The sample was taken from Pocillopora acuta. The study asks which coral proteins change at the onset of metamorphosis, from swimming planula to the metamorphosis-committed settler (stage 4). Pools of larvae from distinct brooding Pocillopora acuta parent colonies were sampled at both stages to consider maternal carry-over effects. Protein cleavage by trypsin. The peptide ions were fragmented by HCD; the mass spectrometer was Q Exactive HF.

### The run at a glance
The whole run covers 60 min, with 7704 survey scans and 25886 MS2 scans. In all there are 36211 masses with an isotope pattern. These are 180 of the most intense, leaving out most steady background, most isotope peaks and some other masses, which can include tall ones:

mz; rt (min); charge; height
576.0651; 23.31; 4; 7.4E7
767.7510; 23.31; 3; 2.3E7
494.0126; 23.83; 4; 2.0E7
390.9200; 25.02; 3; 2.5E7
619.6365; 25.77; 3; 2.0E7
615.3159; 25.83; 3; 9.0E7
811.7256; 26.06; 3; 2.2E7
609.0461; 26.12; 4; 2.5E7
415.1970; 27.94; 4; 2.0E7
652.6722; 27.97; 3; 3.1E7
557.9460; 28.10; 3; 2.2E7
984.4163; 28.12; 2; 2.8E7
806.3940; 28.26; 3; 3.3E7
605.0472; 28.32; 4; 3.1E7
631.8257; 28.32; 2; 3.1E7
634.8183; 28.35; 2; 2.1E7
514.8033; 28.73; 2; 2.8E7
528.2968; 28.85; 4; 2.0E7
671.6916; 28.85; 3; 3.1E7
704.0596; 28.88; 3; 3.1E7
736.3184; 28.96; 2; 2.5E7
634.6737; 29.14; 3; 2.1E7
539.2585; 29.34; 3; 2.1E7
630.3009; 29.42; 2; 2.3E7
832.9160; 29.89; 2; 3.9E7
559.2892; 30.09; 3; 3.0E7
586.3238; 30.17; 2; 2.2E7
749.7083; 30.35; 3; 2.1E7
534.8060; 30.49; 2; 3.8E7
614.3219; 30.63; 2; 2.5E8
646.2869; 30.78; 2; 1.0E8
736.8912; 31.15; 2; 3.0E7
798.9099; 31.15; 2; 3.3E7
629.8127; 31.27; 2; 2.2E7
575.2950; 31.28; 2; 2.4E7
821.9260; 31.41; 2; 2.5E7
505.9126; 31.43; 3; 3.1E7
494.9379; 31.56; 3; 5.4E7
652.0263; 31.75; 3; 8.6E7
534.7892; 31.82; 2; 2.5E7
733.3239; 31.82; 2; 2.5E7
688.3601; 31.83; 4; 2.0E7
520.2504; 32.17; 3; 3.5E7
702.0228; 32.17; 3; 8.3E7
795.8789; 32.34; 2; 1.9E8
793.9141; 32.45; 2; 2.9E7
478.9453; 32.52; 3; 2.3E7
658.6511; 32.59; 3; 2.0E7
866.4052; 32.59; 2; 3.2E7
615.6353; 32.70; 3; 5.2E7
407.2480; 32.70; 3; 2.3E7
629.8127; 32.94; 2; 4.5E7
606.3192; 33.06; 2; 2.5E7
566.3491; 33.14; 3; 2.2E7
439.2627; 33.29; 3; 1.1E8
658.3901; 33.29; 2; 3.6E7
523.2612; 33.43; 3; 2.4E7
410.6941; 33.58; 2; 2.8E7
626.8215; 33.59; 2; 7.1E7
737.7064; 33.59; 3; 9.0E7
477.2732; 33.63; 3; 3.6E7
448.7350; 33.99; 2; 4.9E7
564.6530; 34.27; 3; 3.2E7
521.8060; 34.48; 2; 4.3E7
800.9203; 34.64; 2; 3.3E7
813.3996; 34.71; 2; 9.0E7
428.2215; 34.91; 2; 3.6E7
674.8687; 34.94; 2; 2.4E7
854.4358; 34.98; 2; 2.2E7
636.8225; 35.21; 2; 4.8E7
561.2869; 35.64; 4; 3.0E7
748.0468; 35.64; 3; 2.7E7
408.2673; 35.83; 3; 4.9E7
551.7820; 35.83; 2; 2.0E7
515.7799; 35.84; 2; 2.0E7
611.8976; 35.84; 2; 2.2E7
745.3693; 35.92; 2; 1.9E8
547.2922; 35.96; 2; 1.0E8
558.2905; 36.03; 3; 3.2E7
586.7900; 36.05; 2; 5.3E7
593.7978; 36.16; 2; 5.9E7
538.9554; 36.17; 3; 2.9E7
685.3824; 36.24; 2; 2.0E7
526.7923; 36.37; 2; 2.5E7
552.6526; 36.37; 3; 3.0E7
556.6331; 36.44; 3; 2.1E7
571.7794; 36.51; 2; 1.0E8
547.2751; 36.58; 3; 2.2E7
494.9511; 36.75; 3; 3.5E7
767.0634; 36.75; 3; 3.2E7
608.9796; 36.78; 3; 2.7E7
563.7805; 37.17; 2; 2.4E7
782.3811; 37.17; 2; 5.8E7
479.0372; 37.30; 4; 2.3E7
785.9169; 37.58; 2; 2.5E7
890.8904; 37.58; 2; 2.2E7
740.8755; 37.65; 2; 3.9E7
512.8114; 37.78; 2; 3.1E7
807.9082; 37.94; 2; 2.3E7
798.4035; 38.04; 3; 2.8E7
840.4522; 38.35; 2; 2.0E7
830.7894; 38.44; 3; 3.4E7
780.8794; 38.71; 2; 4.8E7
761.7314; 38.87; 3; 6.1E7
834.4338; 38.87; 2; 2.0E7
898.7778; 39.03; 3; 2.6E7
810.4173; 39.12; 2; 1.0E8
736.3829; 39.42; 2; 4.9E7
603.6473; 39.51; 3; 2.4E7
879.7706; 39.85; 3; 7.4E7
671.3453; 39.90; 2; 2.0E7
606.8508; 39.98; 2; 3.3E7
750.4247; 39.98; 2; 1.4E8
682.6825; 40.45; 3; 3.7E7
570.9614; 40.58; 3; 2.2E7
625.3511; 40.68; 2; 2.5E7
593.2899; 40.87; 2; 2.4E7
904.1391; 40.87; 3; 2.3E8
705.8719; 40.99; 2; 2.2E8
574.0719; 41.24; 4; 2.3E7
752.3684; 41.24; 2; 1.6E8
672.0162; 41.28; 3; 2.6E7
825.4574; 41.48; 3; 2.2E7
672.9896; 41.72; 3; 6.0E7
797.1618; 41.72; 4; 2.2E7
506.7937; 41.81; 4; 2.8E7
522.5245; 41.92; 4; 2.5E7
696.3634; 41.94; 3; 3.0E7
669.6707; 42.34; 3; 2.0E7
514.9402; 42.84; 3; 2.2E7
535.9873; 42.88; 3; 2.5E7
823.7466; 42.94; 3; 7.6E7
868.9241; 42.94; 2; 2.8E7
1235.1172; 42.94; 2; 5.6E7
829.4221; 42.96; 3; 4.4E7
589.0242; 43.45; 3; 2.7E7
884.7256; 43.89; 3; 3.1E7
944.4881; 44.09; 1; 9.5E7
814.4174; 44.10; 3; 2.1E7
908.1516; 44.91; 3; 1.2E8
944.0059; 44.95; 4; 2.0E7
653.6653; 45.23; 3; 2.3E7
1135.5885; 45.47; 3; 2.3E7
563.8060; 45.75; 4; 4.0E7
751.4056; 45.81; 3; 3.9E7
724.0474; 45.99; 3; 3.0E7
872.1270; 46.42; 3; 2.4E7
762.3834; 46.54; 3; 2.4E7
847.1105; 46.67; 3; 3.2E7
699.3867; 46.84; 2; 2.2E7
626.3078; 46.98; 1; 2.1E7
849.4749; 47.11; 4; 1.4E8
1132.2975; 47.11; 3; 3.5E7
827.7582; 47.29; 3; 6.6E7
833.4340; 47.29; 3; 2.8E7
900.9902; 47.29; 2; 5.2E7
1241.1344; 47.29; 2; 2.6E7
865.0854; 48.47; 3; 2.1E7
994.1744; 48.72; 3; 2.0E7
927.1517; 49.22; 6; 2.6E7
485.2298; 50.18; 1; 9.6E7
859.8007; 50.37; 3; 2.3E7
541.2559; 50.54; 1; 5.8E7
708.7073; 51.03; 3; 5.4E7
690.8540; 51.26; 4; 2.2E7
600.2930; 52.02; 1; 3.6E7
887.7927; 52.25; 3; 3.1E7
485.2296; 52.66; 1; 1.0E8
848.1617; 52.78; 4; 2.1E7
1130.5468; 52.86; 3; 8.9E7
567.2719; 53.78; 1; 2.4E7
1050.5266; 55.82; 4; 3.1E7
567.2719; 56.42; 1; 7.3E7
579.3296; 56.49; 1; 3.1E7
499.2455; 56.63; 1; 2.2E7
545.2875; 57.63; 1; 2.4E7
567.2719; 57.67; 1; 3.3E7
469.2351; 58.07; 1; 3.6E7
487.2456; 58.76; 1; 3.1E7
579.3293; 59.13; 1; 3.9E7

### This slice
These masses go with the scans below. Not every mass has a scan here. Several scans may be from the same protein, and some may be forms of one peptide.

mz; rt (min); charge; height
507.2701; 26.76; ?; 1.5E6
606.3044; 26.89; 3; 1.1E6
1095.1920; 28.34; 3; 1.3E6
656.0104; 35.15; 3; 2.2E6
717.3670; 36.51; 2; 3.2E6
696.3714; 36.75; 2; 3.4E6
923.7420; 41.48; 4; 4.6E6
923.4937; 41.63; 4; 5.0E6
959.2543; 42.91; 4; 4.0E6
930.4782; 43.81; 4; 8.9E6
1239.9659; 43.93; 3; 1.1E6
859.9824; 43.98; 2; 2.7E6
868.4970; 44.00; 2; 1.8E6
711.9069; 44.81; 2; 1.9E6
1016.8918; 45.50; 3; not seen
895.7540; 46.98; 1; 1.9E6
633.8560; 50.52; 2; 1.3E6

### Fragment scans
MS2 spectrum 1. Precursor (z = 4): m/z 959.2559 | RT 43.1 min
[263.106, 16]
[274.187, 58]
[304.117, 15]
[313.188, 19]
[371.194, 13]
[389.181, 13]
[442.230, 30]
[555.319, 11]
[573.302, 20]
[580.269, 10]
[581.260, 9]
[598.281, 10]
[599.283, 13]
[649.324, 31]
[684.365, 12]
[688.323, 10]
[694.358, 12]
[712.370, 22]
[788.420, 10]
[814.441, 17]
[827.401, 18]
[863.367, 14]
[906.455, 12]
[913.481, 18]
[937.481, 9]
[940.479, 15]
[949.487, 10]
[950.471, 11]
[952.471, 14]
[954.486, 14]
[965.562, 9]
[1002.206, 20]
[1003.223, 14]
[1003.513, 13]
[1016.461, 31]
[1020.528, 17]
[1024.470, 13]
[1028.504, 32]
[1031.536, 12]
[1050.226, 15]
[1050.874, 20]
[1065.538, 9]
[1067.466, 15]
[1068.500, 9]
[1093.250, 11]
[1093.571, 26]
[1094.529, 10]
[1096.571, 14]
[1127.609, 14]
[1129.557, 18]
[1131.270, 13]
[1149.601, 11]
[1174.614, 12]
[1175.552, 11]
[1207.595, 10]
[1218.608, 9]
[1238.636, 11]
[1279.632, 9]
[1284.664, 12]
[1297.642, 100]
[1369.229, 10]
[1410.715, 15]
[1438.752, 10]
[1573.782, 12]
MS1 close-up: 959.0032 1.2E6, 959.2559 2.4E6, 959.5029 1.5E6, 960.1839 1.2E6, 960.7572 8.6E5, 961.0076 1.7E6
Assigned peaks: 274.187 (y2 +VR), 573.302 (y5 +SPD), 688.323 (y6 +D), 1028.504 (y9 +PKD), 1129.557 (y10 +T), 1297.642 (y12 +PA), 649.324 (y12(2+)), 1410.715 (y13 +L), 1573.782 (y14 +Y), 1020.528 (y18(2+)), 1369.229 (y24(2+)), 1002.206 (y27(3+) +PVA), 1050.226 (y29(3+) +GS), 1093.250 (y30(3+) +E), 313.188 (b3 +AIQ), 442.230 (b4 +E), 555.319 (b5 +L), 684.365 (b6 +E), 1279.632 (b13), 906.455 (y16-18(2+)), 1174.614 (b12-18), 954.486 (prec-17(4+)), 371.194 (int. IQE)
Candidate sequences:
#1 AIQELEGSPVAPSRFPLPLQQYLPATPKDDSPDVR via the M+2 peak, probability 0.90
Protein: Uncharacterized protein (pdam_00011478, A0A3M6TUQ3, Pocillopora damicornis)

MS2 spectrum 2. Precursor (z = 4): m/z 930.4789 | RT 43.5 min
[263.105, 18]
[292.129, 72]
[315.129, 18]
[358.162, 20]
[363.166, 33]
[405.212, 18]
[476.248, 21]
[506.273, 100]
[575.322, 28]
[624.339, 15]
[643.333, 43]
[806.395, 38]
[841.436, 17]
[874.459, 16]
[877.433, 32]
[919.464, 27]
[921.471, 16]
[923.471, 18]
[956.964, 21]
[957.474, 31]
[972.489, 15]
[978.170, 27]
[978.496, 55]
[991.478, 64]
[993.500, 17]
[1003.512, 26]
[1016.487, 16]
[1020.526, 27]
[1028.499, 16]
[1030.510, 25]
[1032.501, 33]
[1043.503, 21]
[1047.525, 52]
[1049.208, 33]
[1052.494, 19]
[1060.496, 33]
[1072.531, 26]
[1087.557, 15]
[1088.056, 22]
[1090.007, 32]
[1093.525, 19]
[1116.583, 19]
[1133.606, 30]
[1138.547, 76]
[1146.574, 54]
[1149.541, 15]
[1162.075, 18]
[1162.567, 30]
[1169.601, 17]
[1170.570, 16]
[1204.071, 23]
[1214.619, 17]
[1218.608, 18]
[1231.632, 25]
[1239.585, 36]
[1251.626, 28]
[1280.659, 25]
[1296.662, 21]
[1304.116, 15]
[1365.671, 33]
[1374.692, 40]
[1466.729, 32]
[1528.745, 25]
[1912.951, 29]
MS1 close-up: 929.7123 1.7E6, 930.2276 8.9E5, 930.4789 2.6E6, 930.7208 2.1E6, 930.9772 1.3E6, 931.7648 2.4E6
Assigned peaks: 506.273 (y4), 643.333 (y5 +H), 806.395 (y6 +Y), 877.433 (y7 +A), 991.478 (y8 +N), 1138.547 (y9 +F), 1251.626 (y10 +L), 1365.671 (y11 +N), 1528.745 (y12 +Y), 1912.951 (y16), 956.964 (y16(2+)), 1093.525 (y19(2+) +TTA), 1162.075 (y20(2+) +H), 1218.608 (y21(2+) +I), 1296.662 (y23(2+) +GV), 1466.729 (y27(2+)), 978.170 (y27(3+)), 575.322 (b5), 923.471 (b9-17), 1030.510 (b21-17(2+)), 363.166 (int. YQA), 405.212 (int. LYQ), 957.474 (y16(2+)+i), 978.496 (y27(3+)+i), 1162.567 (y20(2+)+i)
Candidate sequences:
#1 VLYQAPNPGSVGVIHTTAPSSLYNLFNAYHPAYR via the M+1 peak, probability 0.80
#2 VLYQAPN(+0.98)PGSVGVIHTTAPSSLYNLFNAYHPAYR, probability 0.05
Either deamidation, or the instrument picked a heavier isotope.
Protein: Uncharacterized protein (pdam_00011478, A0A3M6TUQ3, Pocillopora damicornis)

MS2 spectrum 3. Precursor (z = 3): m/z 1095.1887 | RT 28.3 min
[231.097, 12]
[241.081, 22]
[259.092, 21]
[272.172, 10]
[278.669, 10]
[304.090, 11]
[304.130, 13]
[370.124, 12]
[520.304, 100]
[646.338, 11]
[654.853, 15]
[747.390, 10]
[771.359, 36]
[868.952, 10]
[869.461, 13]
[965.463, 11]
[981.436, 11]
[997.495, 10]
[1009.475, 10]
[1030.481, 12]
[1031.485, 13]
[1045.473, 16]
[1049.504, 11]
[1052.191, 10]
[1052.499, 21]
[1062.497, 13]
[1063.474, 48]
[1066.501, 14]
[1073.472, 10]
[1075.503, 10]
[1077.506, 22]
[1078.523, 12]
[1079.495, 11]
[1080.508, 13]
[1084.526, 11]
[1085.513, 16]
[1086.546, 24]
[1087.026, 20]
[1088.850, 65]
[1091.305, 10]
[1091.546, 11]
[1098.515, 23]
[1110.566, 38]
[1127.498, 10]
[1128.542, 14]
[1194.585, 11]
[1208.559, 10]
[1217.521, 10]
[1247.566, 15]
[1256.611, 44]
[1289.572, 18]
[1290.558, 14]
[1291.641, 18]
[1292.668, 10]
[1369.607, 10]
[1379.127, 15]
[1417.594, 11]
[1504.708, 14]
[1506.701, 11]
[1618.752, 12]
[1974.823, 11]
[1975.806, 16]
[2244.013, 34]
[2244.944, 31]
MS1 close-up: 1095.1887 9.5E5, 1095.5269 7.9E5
Assigned peaks: 272.172 (y2 +PR), 278.669 (y4(2+) +QR), 520.304 (y8(2+)), 654.853 (y11(2+) +PGD), 747.390 (y13(2+) +AN), 868.952 (y16(2+) +ATA), 997.495 (y18(2+) +QE), 1110.566 (y20(2+) +PE), 1256.611 (y22(2+) +YE), 771.359 (b6), 1063.474 (b8 +YE), 1289.572 (b10 +PE), 2244.013 (b20), 646.338 (y11-17(2+)), 1045.473 (b8-18), 1088.850 (prec-18(3+)), 869.461 (y16(2+)+i)
Candidate sequences:
#1 EIQREDYEPEQEATAANPGDLLQEQRPR via the M+1 peak, probability 0.90
Protein: Uncharacterized protein (pdam_00011478, A0A3M6TUQ3, Pocillopora damicornis)

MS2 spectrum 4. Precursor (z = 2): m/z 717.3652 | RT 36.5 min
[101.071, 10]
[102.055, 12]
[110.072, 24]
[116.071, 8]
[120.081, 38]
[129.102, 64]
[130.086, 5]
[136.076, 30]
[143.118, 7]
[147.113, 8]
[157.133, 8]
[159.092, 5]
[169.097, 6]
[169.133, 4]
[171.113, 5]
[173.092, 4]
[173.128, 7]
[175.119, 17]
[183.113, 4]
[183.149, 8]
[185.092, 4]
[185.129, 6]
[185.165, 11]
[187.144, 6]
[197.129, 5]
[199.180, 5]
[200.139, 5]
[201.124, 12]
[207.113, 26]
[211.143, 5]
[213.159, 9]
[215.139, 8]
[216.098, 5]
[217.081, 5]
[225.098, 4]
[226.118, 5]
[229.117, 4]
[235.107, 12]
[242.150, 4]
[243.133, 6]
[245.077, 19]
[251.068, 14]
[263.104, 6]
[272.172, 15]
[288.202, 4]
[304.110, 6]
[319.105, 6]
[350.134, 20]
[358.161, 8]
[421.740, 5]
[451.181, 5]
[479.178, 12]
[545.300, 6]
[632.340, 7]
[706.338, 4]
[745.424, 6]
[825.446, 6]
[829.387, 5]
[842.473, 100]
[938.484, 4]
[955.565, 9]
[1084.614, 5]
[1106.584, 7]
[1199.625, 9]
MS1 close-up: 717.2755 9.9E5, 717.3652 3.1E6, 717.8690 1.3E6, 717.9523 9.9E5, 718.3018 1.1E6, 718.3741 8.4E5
Assigned peaks: 175.119 (y1 +R), 288.202 (y2 +L), 545.300 (y4 +EQ), 632.340 (y5 +S), 745.424 (y6 +L), 842.473 (y7 +P), 421.740 (y7(2+)), 955.565 (y8 +L), 1084.614 (y9 +E), 1199.625 (y10 +D), 235.107 (b2 +SF), 350.134 (b3 +D), 479.178 (b4 +E), 825.446 (y7-17), 207.113 (a2), 451.181 (a4), 358.161 (int. DEL), 101.071 (immonium Q), 102.055 (immonium E), 120.081 (immonium F)
Candidate sequences:
#1 SFDELPLSEQLR, probability 0.99
Protein: RNA helicase (PMEA_00028234, A0AAU9XS30, Pocillopora meandrina)

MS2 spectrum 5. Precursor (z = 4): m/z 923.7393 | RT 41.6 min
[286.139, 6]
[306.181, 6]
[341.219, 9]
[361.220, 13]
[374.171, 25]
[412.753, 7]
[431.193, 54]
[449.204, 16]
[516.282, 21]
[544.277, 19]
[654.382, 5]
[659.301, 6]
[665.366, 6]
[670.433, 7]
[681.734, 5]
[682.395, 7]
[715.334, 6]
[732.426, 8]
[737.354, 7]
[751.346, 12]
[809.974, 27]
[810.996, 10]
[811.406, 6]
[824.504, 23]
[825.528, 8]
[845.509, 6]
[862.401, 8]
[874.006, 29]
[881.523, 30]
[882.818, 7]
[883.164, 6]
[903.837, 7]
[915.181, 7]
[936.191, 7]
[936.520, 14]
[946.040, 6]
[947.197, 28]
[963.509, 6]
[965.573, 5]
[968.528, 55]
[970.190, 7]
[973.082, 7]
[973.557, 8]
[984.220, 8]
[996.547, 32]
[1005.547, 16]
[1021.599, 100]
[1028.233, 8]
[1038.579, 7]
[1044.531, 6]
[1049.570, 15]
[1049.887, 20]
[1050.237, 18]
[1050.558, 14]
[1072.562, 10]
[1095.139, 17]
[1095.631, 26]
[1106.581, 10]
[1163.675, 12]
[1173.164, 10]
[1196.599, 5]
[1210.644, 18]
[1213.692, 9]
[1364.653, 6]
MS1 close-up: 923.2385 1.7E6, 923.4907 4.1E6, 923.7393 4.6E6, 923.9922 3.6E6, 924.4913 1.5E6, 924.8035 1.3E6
Assigned peaks: 965.573 (y8), 809.974 (y14(2+)), 845.509 (y15(2+) +A), 874.006 (y16(2+) +G), 973.082 (y18(2+) +VV), 1021.599 (y19(2+) +P), 1095.139 (y20(2+) +F), 1163.675 (y21(2+) +H), 449.204 (b4), 1049.570 (y9-17), 374.171 (b3-18), 431.193 (b4-18), 544.277 (b5-18), 659.301 (b6-18), 286.139 (int. GID), 654.382 (int. PILTQT), 1095.631 (y20(2+)+i)
Candidate sequences:
#1 Q(+0.98)VYGIDQPPHMVHFPVVGAPILTQTPVVNQRPR, probability 0.55
#2 QVYGIDQPPHMVHFPVVGAPILTQTPVVNQRPR via the M+1 peak, probability 0.15
#3 QVYGIDQ(+0.98)PPHMVHFPVVGAPILTQTPVVNQRPR, probability 0.15
Either deamidation, or the instrument picked a heavier isotope.
Protein: Uncharacterized protein (pdam_00011478, A0A3M6TUQ3, Pocillopora damicornis)

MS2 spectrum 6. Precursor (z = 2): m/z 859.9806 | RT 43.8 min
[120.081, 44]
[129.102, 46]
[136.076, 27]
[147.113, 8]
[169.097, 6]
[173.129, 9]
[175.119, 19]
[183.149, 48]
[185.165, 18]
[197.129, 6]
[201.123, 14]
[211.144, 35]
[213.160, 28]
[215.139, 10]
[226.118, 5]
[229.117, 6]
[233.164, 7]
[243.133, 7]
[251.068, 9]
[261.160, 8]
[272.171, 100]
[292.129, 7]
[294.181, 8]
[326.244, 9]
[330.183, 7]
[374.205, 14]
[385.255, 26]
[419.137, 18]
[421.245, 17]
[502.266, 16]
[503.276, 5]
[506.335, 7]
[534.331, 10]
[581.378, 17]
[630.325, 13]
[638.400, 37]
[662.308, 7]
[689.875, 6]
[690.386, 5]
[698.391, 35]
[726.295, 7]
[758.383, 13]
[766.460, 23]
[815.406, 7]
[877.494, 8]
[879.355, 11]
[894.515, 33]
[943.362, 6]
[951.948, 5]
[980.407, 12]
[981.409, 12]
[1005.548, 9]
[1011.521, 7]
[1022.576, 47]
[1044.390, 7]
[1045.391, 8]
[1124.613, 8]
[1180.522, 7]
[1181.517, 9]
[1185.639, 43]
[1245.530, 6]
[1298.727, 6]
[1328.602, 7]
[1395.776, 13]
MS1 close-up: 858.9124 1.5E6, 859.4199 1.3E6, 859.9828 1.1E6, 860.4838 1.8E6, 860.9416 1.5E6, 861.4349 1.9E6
Assigned peaks: 175.119 (y1 +R), 272.171 (y2 +P), 385.255 (y3 +I), 581.378 (y5 +PV), 638.400 (y6 +G), 766.460 (y7 +Q), 894.515 (y8 +Q), 1022.576 (y9 +Q), 1185.639 (y10 +Y), 1298.727 (y11 +L), 1395.776 (y12 +P), 698.391 (y12(2+)), 421.245 (b4), 534.331 (b5 +L), 877.494 (y8-17), 1005.548 (y9-17), 503.276 (y9-17(2+)), 689.875 (y12-17(2+)), 197.129 (a2), 506.335 (a5), 183.149 (int. PL-28), 185.165 (int. LV-28), 211.144 (int. PL), 213.160 (int. LV), 292.129 (int. YQ), 374.205 (int. PLY), 502.266 (int. PLYQ), 630.325 (int. PLYQQ), 758.383 (int. PLYQQQ), 136.076 (immonium Y)
Candidate sequences:
#1 (-17.03)-QLVPLYQQQGPVIPR, probability 0.99
Protein: Uncharacterized protein (pdam_00011478, A0A3M6TUQ3, Pocillopora damicornis)

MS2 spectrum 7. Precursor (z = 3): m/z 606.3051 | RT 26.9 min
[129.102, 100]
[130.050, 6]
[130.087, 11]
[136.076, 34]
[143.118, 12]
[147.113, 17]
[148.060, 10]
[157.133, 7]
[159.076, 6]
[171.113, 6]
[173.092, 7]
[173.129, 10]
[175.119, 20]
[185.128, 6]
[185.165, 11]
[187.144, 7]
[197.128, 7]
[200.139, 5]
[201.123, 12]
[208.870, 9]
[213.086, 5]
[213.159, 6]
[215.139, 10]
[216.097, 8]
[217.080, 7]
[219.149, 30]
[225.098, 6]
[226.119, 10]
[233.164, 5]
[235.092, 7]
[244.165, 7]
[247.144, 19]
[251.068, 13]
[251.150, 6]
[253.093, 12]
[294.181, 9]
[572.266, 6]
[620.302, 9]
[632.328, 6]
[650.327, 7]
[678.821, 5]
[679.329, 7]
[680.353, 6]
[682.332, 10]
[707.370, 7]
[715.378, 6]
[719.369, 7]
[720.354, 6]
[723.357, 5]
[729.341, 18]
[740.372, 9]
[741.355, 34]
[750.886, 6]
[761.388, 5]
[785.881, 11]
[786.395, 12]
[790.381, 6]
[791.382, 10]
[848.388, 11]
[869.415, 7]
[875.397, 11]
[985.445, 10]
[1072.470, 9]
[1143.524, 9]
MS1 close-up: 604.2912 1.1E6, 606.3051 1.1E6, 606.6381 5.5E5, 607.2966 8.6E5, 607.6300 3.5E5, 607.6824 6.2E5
Assigned peaks: 147.113 (y1 +K), 294.181 (y2 +F), 620.302 (y5 +PND), 791.382 (y7 +GN), 848.388 (y8 +G), 985.445 (y9 +H), 1072.470 (y10 +S), 1143.524 (y11 +A), 572.266 (y11(2+)), 678.821 (y13(2+) +NV), 729.341 (y14(2+) +T), 785.881 (y15(2+) +I), 247.144 (b2 +VF), 129.102 (y1-18), 130.087 (y1-17), 219.149 (a2)
Candidate sequences:
#1 VFITNVASHGGNPNDFK, probability 0.99
Protein: CUB domain-containing protein (PMEA_00012283, A0AAU9WTQ1, Pocillopora meandrina)

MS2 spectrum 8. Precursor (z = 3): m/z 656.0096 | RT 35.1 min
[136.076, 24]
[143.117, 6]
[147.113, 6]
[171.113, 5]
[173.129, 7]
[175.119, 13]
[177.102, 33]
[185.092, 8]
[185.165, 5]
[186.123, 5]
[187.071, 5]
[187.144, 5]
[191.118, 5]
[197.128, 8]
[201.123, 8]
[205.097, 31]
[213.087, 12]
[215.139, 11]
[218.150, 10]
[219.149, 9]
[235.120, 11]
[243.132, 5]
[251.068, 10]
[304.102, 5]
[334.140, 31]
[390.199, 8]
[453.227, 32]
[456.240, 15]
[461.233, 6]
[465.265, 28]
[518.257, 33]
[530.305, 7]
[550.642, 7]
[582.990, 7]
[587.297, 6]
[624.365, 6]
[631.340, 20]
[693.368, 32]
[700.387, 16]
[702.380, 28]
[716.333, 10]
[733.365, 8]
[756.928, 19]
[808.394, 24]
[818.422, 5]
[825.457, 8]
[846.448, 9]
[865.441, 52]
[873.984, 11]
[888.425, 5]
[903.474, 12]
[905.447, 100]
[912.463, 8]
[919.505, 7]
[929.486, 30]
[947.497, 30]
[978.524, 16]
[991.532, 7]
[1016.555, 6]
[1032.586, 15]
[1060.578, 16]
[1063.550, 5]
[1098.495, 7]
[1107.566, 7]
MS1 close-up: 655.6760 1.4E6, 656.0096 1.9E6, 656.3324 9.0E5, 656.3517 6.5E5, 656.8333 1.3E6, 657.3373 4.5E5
Assigned peaks: 175.119 (y1 +R), 530.305 (y4 +NLQ), 693.368 (y5 +Y), 808.394 (y6 +D), 905.447 (y7 +P), 453.227 (y7(2+)), 733.365 (b6), 846.448 (b7 +L), 947.497 (b8 +T), 1060.578 (b9 +I), 888.425 (y7-17), 587.297 (b5-17), 716.333 (b6-17), 929.486 (b8-18), 919.505 (a8), 1032.586 (a9), 136.076 (immonium Y)
Candidate sequences:
#1 QGYRVELTIPDYNLQR via the M+1 peak, probability 0.65
#2 QGYRVELTLPDYNIQR via the M+1 peak, probability 0.35
The sequence fits with Ile and with Leu.
Protein: CUB domain-containing protein (PMEA_00012283, A0AAU9WTQ1, Pocillopora meandrina)

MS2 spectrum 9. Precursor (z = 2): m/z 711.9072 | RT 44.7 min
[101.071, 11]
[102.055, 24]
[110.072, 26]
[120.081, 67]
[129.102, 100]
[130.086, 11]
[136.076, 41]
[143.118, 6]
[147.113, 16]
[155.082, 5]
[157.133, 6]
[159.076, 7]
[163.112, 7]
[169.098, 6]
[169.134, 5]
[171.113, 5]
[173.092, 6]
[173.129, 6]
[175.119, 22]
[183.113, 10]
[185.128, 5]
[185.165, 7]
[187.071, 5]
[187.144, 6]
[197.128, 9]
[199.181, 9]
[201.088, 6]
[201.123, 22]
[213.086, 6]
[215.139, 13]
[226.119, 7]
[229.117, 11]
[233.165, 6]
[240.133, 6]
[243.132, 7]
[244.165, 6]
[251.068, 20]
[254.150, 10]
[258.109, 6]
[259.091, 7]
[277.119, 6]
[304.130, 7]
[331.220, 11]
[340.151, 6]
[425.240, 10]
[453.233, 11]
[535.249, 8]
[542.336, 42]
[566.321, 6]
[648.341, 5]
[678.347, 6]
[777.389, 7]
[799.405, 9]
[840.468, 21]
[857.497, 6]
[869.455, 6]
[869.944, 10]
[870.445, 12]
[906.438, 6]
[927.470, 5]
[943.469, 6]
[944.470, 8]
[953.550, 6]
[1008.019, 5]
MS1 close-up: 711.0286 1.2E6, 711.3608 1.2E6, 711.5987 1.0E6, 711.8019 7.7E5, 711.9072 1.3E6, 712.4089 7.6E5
Assigned peaks: 175.119 (y1 +R), 331.220 (y2 +R), 857.497 (y8), 542.336 (y10(2+) +LL), 340.151 (b3 +(-17.03)-QLD), 453.233 (b4 +L), 566.321 (b5 +L), 840.468 (y8-17), 953.550 (y9-17), 197.128 (a2), 425.240 (a4), 101.071 (immonium Q), 102.055 (immonium E)
Candidate sequences:
#1 (-17.03)-QLDLLGGGLIERR, probability 0.90
Protein: Uncharacterized protein (pdam_00011478, A0A3M6TUQ3, Pocillopora damicornis)

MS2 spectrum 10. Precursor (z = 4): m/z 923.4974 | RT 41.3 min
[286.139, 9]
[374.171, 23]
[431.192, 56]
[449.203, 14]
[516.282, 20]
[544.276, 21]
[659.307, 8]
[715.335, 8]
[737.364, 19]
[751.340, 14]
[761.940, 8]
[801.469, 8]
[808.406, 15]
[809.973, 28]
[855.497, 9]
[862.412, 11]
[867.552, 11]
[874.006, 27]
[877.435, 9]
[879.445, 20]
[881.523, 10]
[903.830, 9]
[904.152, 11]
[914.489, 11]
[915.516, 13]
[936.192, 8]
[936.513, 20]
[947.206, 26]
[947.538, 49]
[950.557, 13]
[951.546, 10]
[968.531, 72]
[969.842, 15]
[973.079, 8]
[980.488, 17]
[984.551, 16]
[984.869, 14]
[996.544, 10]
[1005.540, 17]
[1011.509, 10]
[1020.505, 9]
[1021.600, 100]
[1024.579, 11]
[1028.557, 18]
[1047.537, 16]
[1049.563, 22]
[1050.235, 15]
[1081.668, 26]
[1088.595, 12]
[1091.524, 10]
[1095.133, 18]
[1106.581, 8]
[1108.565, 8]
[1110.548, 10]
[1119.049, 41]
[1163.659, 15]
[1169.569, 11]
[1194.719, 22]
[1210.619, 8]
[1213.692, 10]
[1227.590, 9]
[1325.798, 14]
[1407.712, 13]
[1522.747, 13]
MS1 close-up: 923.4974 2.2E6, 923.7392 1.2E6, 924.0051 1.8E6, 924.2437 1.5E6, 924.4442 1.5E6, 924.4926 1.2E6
Assigned peaks: 809.973 (y14(2+)), 874.006 (y16(2+) +GA), 973.079 (y18(2+) +VV), 1021.600 (y19(2+) +P), 1095.133 (y20(2+) +F), 1163.659 (y21(2+) +H), 801.469 (y14-17(2+)), 374.171 (b3-17), 431.192 (b4-17), 544.276 (b5-17), 659.307 (b6-17), 980.488 (b9-18), 286.139 (int. GID), 449.203 (int. YGID)
Candidate sequences:
#1 QVYGIDQPPHMVHFPVVGAPILTQTPVVNQRPR, probability 0.60
#2 none of these, probability 0.40
Protein: Uncharacterized protein (pdam_00011478, A0A3M6TUQ3, Pocillopora damicornis), if the peptide is right

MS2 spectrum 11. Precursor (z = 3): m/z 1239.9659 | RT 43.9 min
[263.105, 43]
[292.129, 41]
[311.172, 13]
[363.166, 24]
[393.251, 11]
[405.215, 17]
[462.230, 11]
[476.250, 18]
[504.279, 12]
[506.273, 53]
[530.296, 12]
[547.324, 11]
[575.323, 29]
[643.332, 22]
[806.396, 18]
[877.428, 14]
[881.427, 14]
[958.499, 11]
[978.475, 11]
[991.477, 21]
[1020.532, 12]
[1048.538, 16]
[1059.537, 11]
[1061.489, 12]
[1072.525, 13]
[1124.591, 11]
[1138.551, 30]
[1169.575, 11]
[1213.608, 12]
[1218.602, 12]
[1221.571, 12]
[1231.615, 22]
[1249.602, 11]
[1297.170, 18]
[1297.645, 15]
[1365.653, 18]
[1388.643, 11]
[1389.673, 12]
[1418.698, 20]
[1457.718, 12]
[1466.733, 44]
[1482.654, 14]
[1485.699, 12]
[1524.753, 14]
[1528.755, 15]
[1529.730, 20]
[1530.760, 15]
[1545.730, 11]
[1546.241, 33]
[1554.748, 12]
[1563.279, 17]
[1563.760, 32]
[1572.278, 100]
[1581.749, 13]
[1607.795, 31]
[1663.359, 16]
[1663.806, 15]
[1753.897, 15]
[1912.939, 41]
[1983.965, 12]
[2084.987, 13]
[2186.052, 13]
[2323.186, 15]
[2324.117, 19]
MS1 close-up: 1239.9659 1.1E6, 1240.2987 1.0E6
Assigned peaks: 506.273 (y4), 643.332 (y5 +H), 806.396 (y6 +Y), 877.428 (y7 +A), 991.477 (y8 +N), 1138.551 (y9 +F), 1365.653 (y11 +NL), 1528.755 (y12 +Y), 1912.939 (y16), 1983.965 (y17 +A), 2084.987 (y18 +T), 2186.052 (y19 +T), 1218.602 (y21(2+) +IH), 1466.733 (y27(2+)), 1572.278 (y29(2+) +PN), 1607.795 (y30(2+) +A), 504.279 (b4), 575.323 (b5 +A), 1457.718 (y27-18(2+)), 1563.279 (y29-18(2+)), 1563.760 (y29-17(2+)), 547.324 (a5), 292.129 (int. YQ), 363.166 (int. YQA), 405.215 (int. LYQ), 476.250 (int. LYQA)
Candidate sequences:
#1 VLYQAPNPGSVGVIHTTAPSSLYNLFNAYHPAYR, probability 0.90
Protein: Uncharacterized protein (pdam_00011478, A0A3M6TUQ3, Pocillopora damicornis)

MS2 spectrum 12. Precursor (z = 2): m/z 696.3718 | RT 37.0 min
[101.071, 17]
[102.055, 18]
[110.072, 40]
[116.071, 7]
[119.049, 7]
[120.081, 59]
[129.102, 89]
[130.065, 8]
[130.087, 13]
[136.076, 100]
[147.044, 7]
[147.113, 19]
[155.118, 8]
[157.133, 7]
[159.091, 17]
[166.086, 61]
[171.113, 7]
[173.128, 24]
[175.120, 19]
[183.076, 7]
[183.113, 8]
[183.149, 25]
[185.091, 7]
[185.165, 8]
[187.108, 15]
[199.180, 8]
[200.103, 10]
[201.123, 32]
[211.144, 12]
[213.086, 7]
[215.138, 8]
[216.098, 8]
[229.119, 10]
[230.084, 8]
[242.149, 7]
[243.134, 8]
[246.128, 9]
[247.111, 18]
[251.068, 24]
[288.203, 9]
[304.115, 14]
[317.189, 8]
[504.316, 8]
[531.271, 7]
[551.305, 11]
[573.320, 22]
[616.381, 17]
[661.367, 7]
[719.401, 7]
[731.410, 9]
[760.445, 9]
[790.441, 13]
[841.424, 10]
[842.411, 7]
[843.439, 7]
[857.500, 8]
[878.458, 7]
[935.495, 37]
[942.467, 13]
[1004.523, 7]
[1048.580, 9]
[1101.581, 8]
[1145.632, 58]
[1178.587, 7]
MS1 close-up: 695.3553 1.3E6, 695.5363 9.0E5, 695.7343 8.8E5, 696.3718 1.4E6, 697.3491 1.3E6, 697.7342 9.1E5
Assigned peaks: 175.120 (y1 +R), 288.203 (y2 +I), 616.381 (y6), 731.410 (y7 +D), 935.495 (y9 +GF), 1048.580 (y10 +L), 1145.632 (y11 +P), 573.320 (y11(2+)), 247.111 (b2 +VM(+15.99)), 183.113 (b2-64), 216.098 (int. GTG), 120.081 (immonium F)
Candidate sequences:
#1 VM(+15.99)PLGFDGTGIIR, probability 0.99
Protein: Uncharacterized protein (pdam_00011478, A0A3M6TUQ3, Pocillopora damicornis)

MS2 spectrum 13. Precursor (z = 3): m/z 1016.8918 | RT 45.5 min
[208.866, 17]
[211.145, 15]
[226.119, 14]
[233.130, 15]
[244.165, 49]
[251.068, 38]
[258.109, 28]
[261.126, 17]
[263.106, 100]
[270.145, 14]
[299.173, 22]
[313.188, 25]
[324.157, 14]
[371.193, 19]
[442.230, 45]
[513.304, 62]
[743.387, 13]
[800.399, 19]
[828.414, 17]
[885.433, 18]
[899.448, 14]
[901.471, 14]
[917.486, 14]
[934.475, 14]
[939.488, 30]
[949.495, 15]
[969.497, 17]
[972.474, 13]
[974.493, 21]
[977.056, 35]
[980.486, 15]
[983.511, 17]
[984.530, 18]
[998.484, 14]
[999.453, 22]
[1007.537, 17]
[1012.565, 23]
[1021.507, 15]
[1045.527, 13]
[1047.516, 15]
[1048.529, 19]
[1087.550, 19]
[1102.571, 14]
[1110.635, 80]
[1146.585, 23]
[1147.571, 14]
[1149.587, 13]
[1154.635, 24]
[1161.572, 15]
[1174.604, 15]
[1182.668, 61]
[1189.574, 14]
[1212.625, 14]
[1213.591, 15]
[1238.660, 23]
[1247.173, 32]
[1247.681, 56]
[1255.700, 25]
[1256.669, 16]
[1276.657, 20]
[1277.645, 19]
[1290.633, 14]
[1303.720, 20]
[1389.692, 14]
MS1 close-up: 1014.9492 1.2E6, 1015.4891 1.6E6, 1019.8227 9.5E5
Assigned peaks: 244.165 (y2 +PK), 513.304 (y5 +PAT), 1255.700 (y11), 977.056 (y17(2+)), 1012.565 (y18(2+) +A), 1110.635 (y20(2+) +PV), 1182.668 (y22(2+) +GS), 1247.173 (y23(2+) +E), 1303.720 (y24(2+) +L), 313.188 (b3 +AIQ), 442.230 (b4 +E), 828.414 (b8), 1238.660 (y11-17), 1174.604 (b12-18), 270.145 (int. PAT), 371.193 (int. IQE), 1247.681 (y23(2+)+i)
Candidate sequences:
#1 AIQELEGSPVAPSRFPLPLQQYLPATPK via the M+1 peak, probability 0.90
Protein: Uncharacterized protein (pdam_00011478, A0A3M6TUQ3, Pocillopora damicornis)

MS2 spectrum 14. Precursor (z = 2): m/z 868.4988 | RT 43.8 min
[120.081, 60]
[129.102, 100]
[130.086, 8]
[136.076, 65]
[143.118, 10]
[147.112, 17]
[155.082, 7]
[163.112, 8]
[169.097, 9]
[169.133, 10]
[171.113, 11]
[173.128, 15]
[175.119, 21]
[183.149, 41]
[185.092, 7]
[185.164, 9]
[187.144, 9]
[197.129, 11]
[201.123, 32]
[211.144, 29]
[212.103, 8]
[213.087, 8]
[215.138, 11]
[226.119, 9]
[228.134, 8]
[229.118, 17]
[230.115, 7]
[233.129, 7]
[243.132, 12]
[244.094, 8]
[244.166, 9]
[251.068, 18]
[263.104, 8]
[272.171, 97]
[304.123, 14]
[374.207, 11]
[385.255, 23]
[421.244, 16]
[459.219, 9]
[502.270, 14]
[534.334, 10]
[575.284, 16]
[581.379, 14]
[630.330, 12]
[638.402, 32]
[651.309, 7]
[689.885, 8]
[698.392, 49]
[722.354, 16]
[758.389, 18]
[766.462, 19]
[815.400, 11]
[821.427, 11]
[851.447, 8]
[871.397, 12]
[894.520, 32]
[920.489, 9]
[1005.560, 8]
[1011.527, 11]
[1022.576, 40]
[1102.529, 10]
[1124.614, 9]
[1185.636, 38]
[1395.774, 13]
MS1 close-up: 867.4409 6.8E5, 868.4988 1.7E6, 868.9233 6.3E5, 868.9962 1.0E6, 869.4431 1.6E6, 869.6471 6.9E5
Compared with scan 6, the neutral mass is about 17.04 Da heavier. Shared peaks include scan 6's y5, y6, y7, y8, y9, y10, y12 and y12(2+).
Assigned peaks: 175.119 (y1 +R), 272.171 (y2 +P), 385.255 (y3 +I), 581.379 (y5 +PV), 638.402 (y6 +G), 766.462 (y7 +Q), 894.520 (y8 +Q), 1022.576 (y9 +Q), 1185.636 (y10 +Y), 1395.774 (y12 +PL), 698.392 (y12(2+)), 1005.560 (y9-17), 689.885 (y12-17(2+)), 421.244 (b4-17), 534.334 (b5-17), 155.082 (int. GP), 169.133 (int. VP-28), 183.149 (int. PL-28), 197.129 (int. VP), 211.144 (int. PL), 374.207 (int. PLY), 502.270 (int. PLYQ), 630.330 (int. PLYQQ), 758.389 (int. PLYQQQ), 136.076 (immonium Y)
Candidate sequences:
#1 QLVPLYQQQGPVIPR, probability 0.99
Protein: Uncharacterized protein (pdam_00011478, A0A3M6TUQ3, Pocillopora damicornis)

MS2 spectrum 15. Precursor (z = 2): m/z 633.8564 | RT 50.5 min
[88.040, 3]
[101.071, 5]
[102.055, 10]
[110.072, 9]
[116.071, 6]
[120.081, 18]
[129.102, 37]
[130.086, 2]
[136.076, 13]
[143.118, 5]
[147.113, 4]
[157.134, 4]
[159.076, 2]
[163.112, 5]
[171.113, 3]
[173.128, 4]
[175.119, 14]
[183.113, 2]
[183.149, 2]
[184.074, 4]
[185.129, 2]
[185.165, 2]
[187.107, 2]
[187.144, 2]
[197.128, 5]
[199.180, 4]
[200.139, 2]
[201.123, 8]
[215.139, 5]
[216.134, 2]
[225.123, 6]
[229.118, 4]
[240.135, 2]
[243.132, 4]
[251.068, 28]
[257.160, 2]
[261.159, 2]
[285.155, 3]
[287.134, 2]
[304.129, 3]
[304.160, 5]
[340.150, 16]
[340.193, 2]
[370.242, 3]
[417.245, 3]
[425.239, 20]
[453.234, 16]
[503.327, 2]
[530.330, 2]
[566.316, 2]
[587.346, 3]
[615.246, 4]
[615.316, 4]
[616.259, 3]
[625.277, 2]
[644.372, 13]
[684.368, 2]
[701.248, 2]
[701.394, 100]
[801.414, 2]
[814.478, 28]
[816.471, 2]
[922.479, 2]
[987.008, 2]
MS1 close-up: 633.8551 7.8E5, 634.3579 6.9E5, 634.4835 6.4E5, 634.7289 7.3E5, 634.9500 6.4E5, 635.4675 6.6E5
Relative to scan 9, this peptide measures about 156.10 Da lighter. Recurring here: scan 9's b3, b4, b5 and y1. Shifted by that mass: that scan's y8 to 701.394 (y7 here).
Assigned peaks: 175.119 (y1 +R), 304.160 (y2 +E), 417.245 (y3 +I), 530.330 (y4 +L), 587.346 (y5 +G), 644.372 (y6 +G), 701.394 (y7 +G), 814.478 (y8 +L), 225.123 (b2 +(-17.03)-QL), 340.150 (b3 +D), 453.234 (b4 +L), 566.316 (b5 +L), 287.134 (y2-17), 684.368 (y7-17), 197.128 (a2), 425.239 (a4), 143.118 (int. LG-28), 171.113 (int. LG), 201.123 (int. LD-28), 215.139 (int. IE-28), 229.118 (int. LD), 243.132 (int. IE), 285.155 (int. LGGG), 88.040 (immonium D), 101.071 (immonium Q), 102.055 (immonium E)
Candidate sequences:
#1 (-17.03)-QLDLLGGGLIER, probability 0.99
Protein: Uncharacterized protein (pdam_00011478, A0A3M6TUQ3, Pocillopora damicornis)

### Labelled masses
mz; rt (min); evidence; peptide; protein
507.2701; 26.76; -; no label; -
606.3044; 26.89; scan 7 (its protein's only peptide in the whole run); VFITNVASHGGNPNDFK; CUB domain-containing protein (A0AAU9WTQ1) (rests on one peptide)
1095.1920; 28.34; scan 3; EIQREDYEPEQEATAANPGDLLQEQRPR via the M+1 peak; Uncharacterized protein (A0A3M6TUQ3)
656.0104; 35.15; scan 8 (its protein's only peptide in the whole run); QGYRVELTIPDYNLQR via the M+1 peak (I or L uncertain); CUB domain-containing protein (A0AAU9WTQ1) (rests on one peptide)
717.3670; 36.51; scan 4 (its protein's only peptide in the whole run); SFDELPLSEQLR; RNA helicase (A0AAU9XS30) (rests on one peptide)
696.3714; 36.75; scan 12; VM(+15.99)PLGFDGTGIIR; Uncharacterized protein (A0A3M6TUQ3)
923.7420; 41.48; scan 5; Q(+0.98)VYGIDQPPHMVHFPVVGAPILTQTPVVNQRPR (uncertain); Uncharacterized protein (A0A3M6TUQ3)
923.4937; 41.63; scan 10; QVYGIDQPPHMVHFPVVGAPILTQTPVVNQRPR (uncertain); Uncharacterized protein (A0A3M6TUQ3), if the peptide is right
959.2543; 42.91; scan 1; AIQELEGSPVAPSRFPLPLQQYLPATPKDDSPDVR via the M+2 peak; Uncharacterized protein (A0A3M6TUQ3)
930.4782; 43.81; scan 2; VLYQAPNPGSVGVIHTTAPSSLYNLFNAYHPAYR via the M+1 peak (uncertain); Uncharacterized protein (A0A3M6TUQ3)
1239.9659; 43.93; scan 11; VLYQAPNPGSVGVIHTTAPSSLYNLFNAYHPAYR; Uncharacterized protein (A0A3M6TUQ3)
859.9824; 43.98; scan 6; (-17.03)-QLVPLYQQQGPVIPR; Uncharacterized protein (A0A3M6TUQ3)
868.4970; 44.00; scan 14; QLVPLYQQQGPVIPR; Uncharacterized protein (A0A3M6TUQ3)
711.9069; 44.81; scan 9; (-17.03)-QLDLLGGGLIERR; Uncharacterized protein (A0A3M6TUQ3)
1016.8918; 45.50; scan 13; AIQELEGSPVAPSRFPLPLQQYLPATPK via the M+1 peak; Uncharacterized protein (A0A3M6TUQ3)
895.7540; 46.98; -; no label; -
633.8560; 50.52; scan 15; (-17.03)-QLDLLGGGLIER; Uncharacterized protein (A0A3M6TUQ3)

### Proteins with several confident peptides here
- Scans 1, 2, 3, 5, 6, 9, 11, 12, 13, 14 and 15: 9 peptides of Uncharacterized protein (pdam_00011478, A0A3M6TUQ3, Pocillopora damicornis). These scans cover residues 4478-4512, 4531-4579, 4639-4651, 5267-5299, 5516-5543 and 5913-5925 of its 6206 residues. Scan 10 may belong here too.
- Scans 7 and 8: 2 peptides of CUB domain-containing protein (PMEA_00012283, A0AAU9WTQ1, Pocillopora meandrina). These scans cover residues 70-86 and 167-182 of its 377 residues.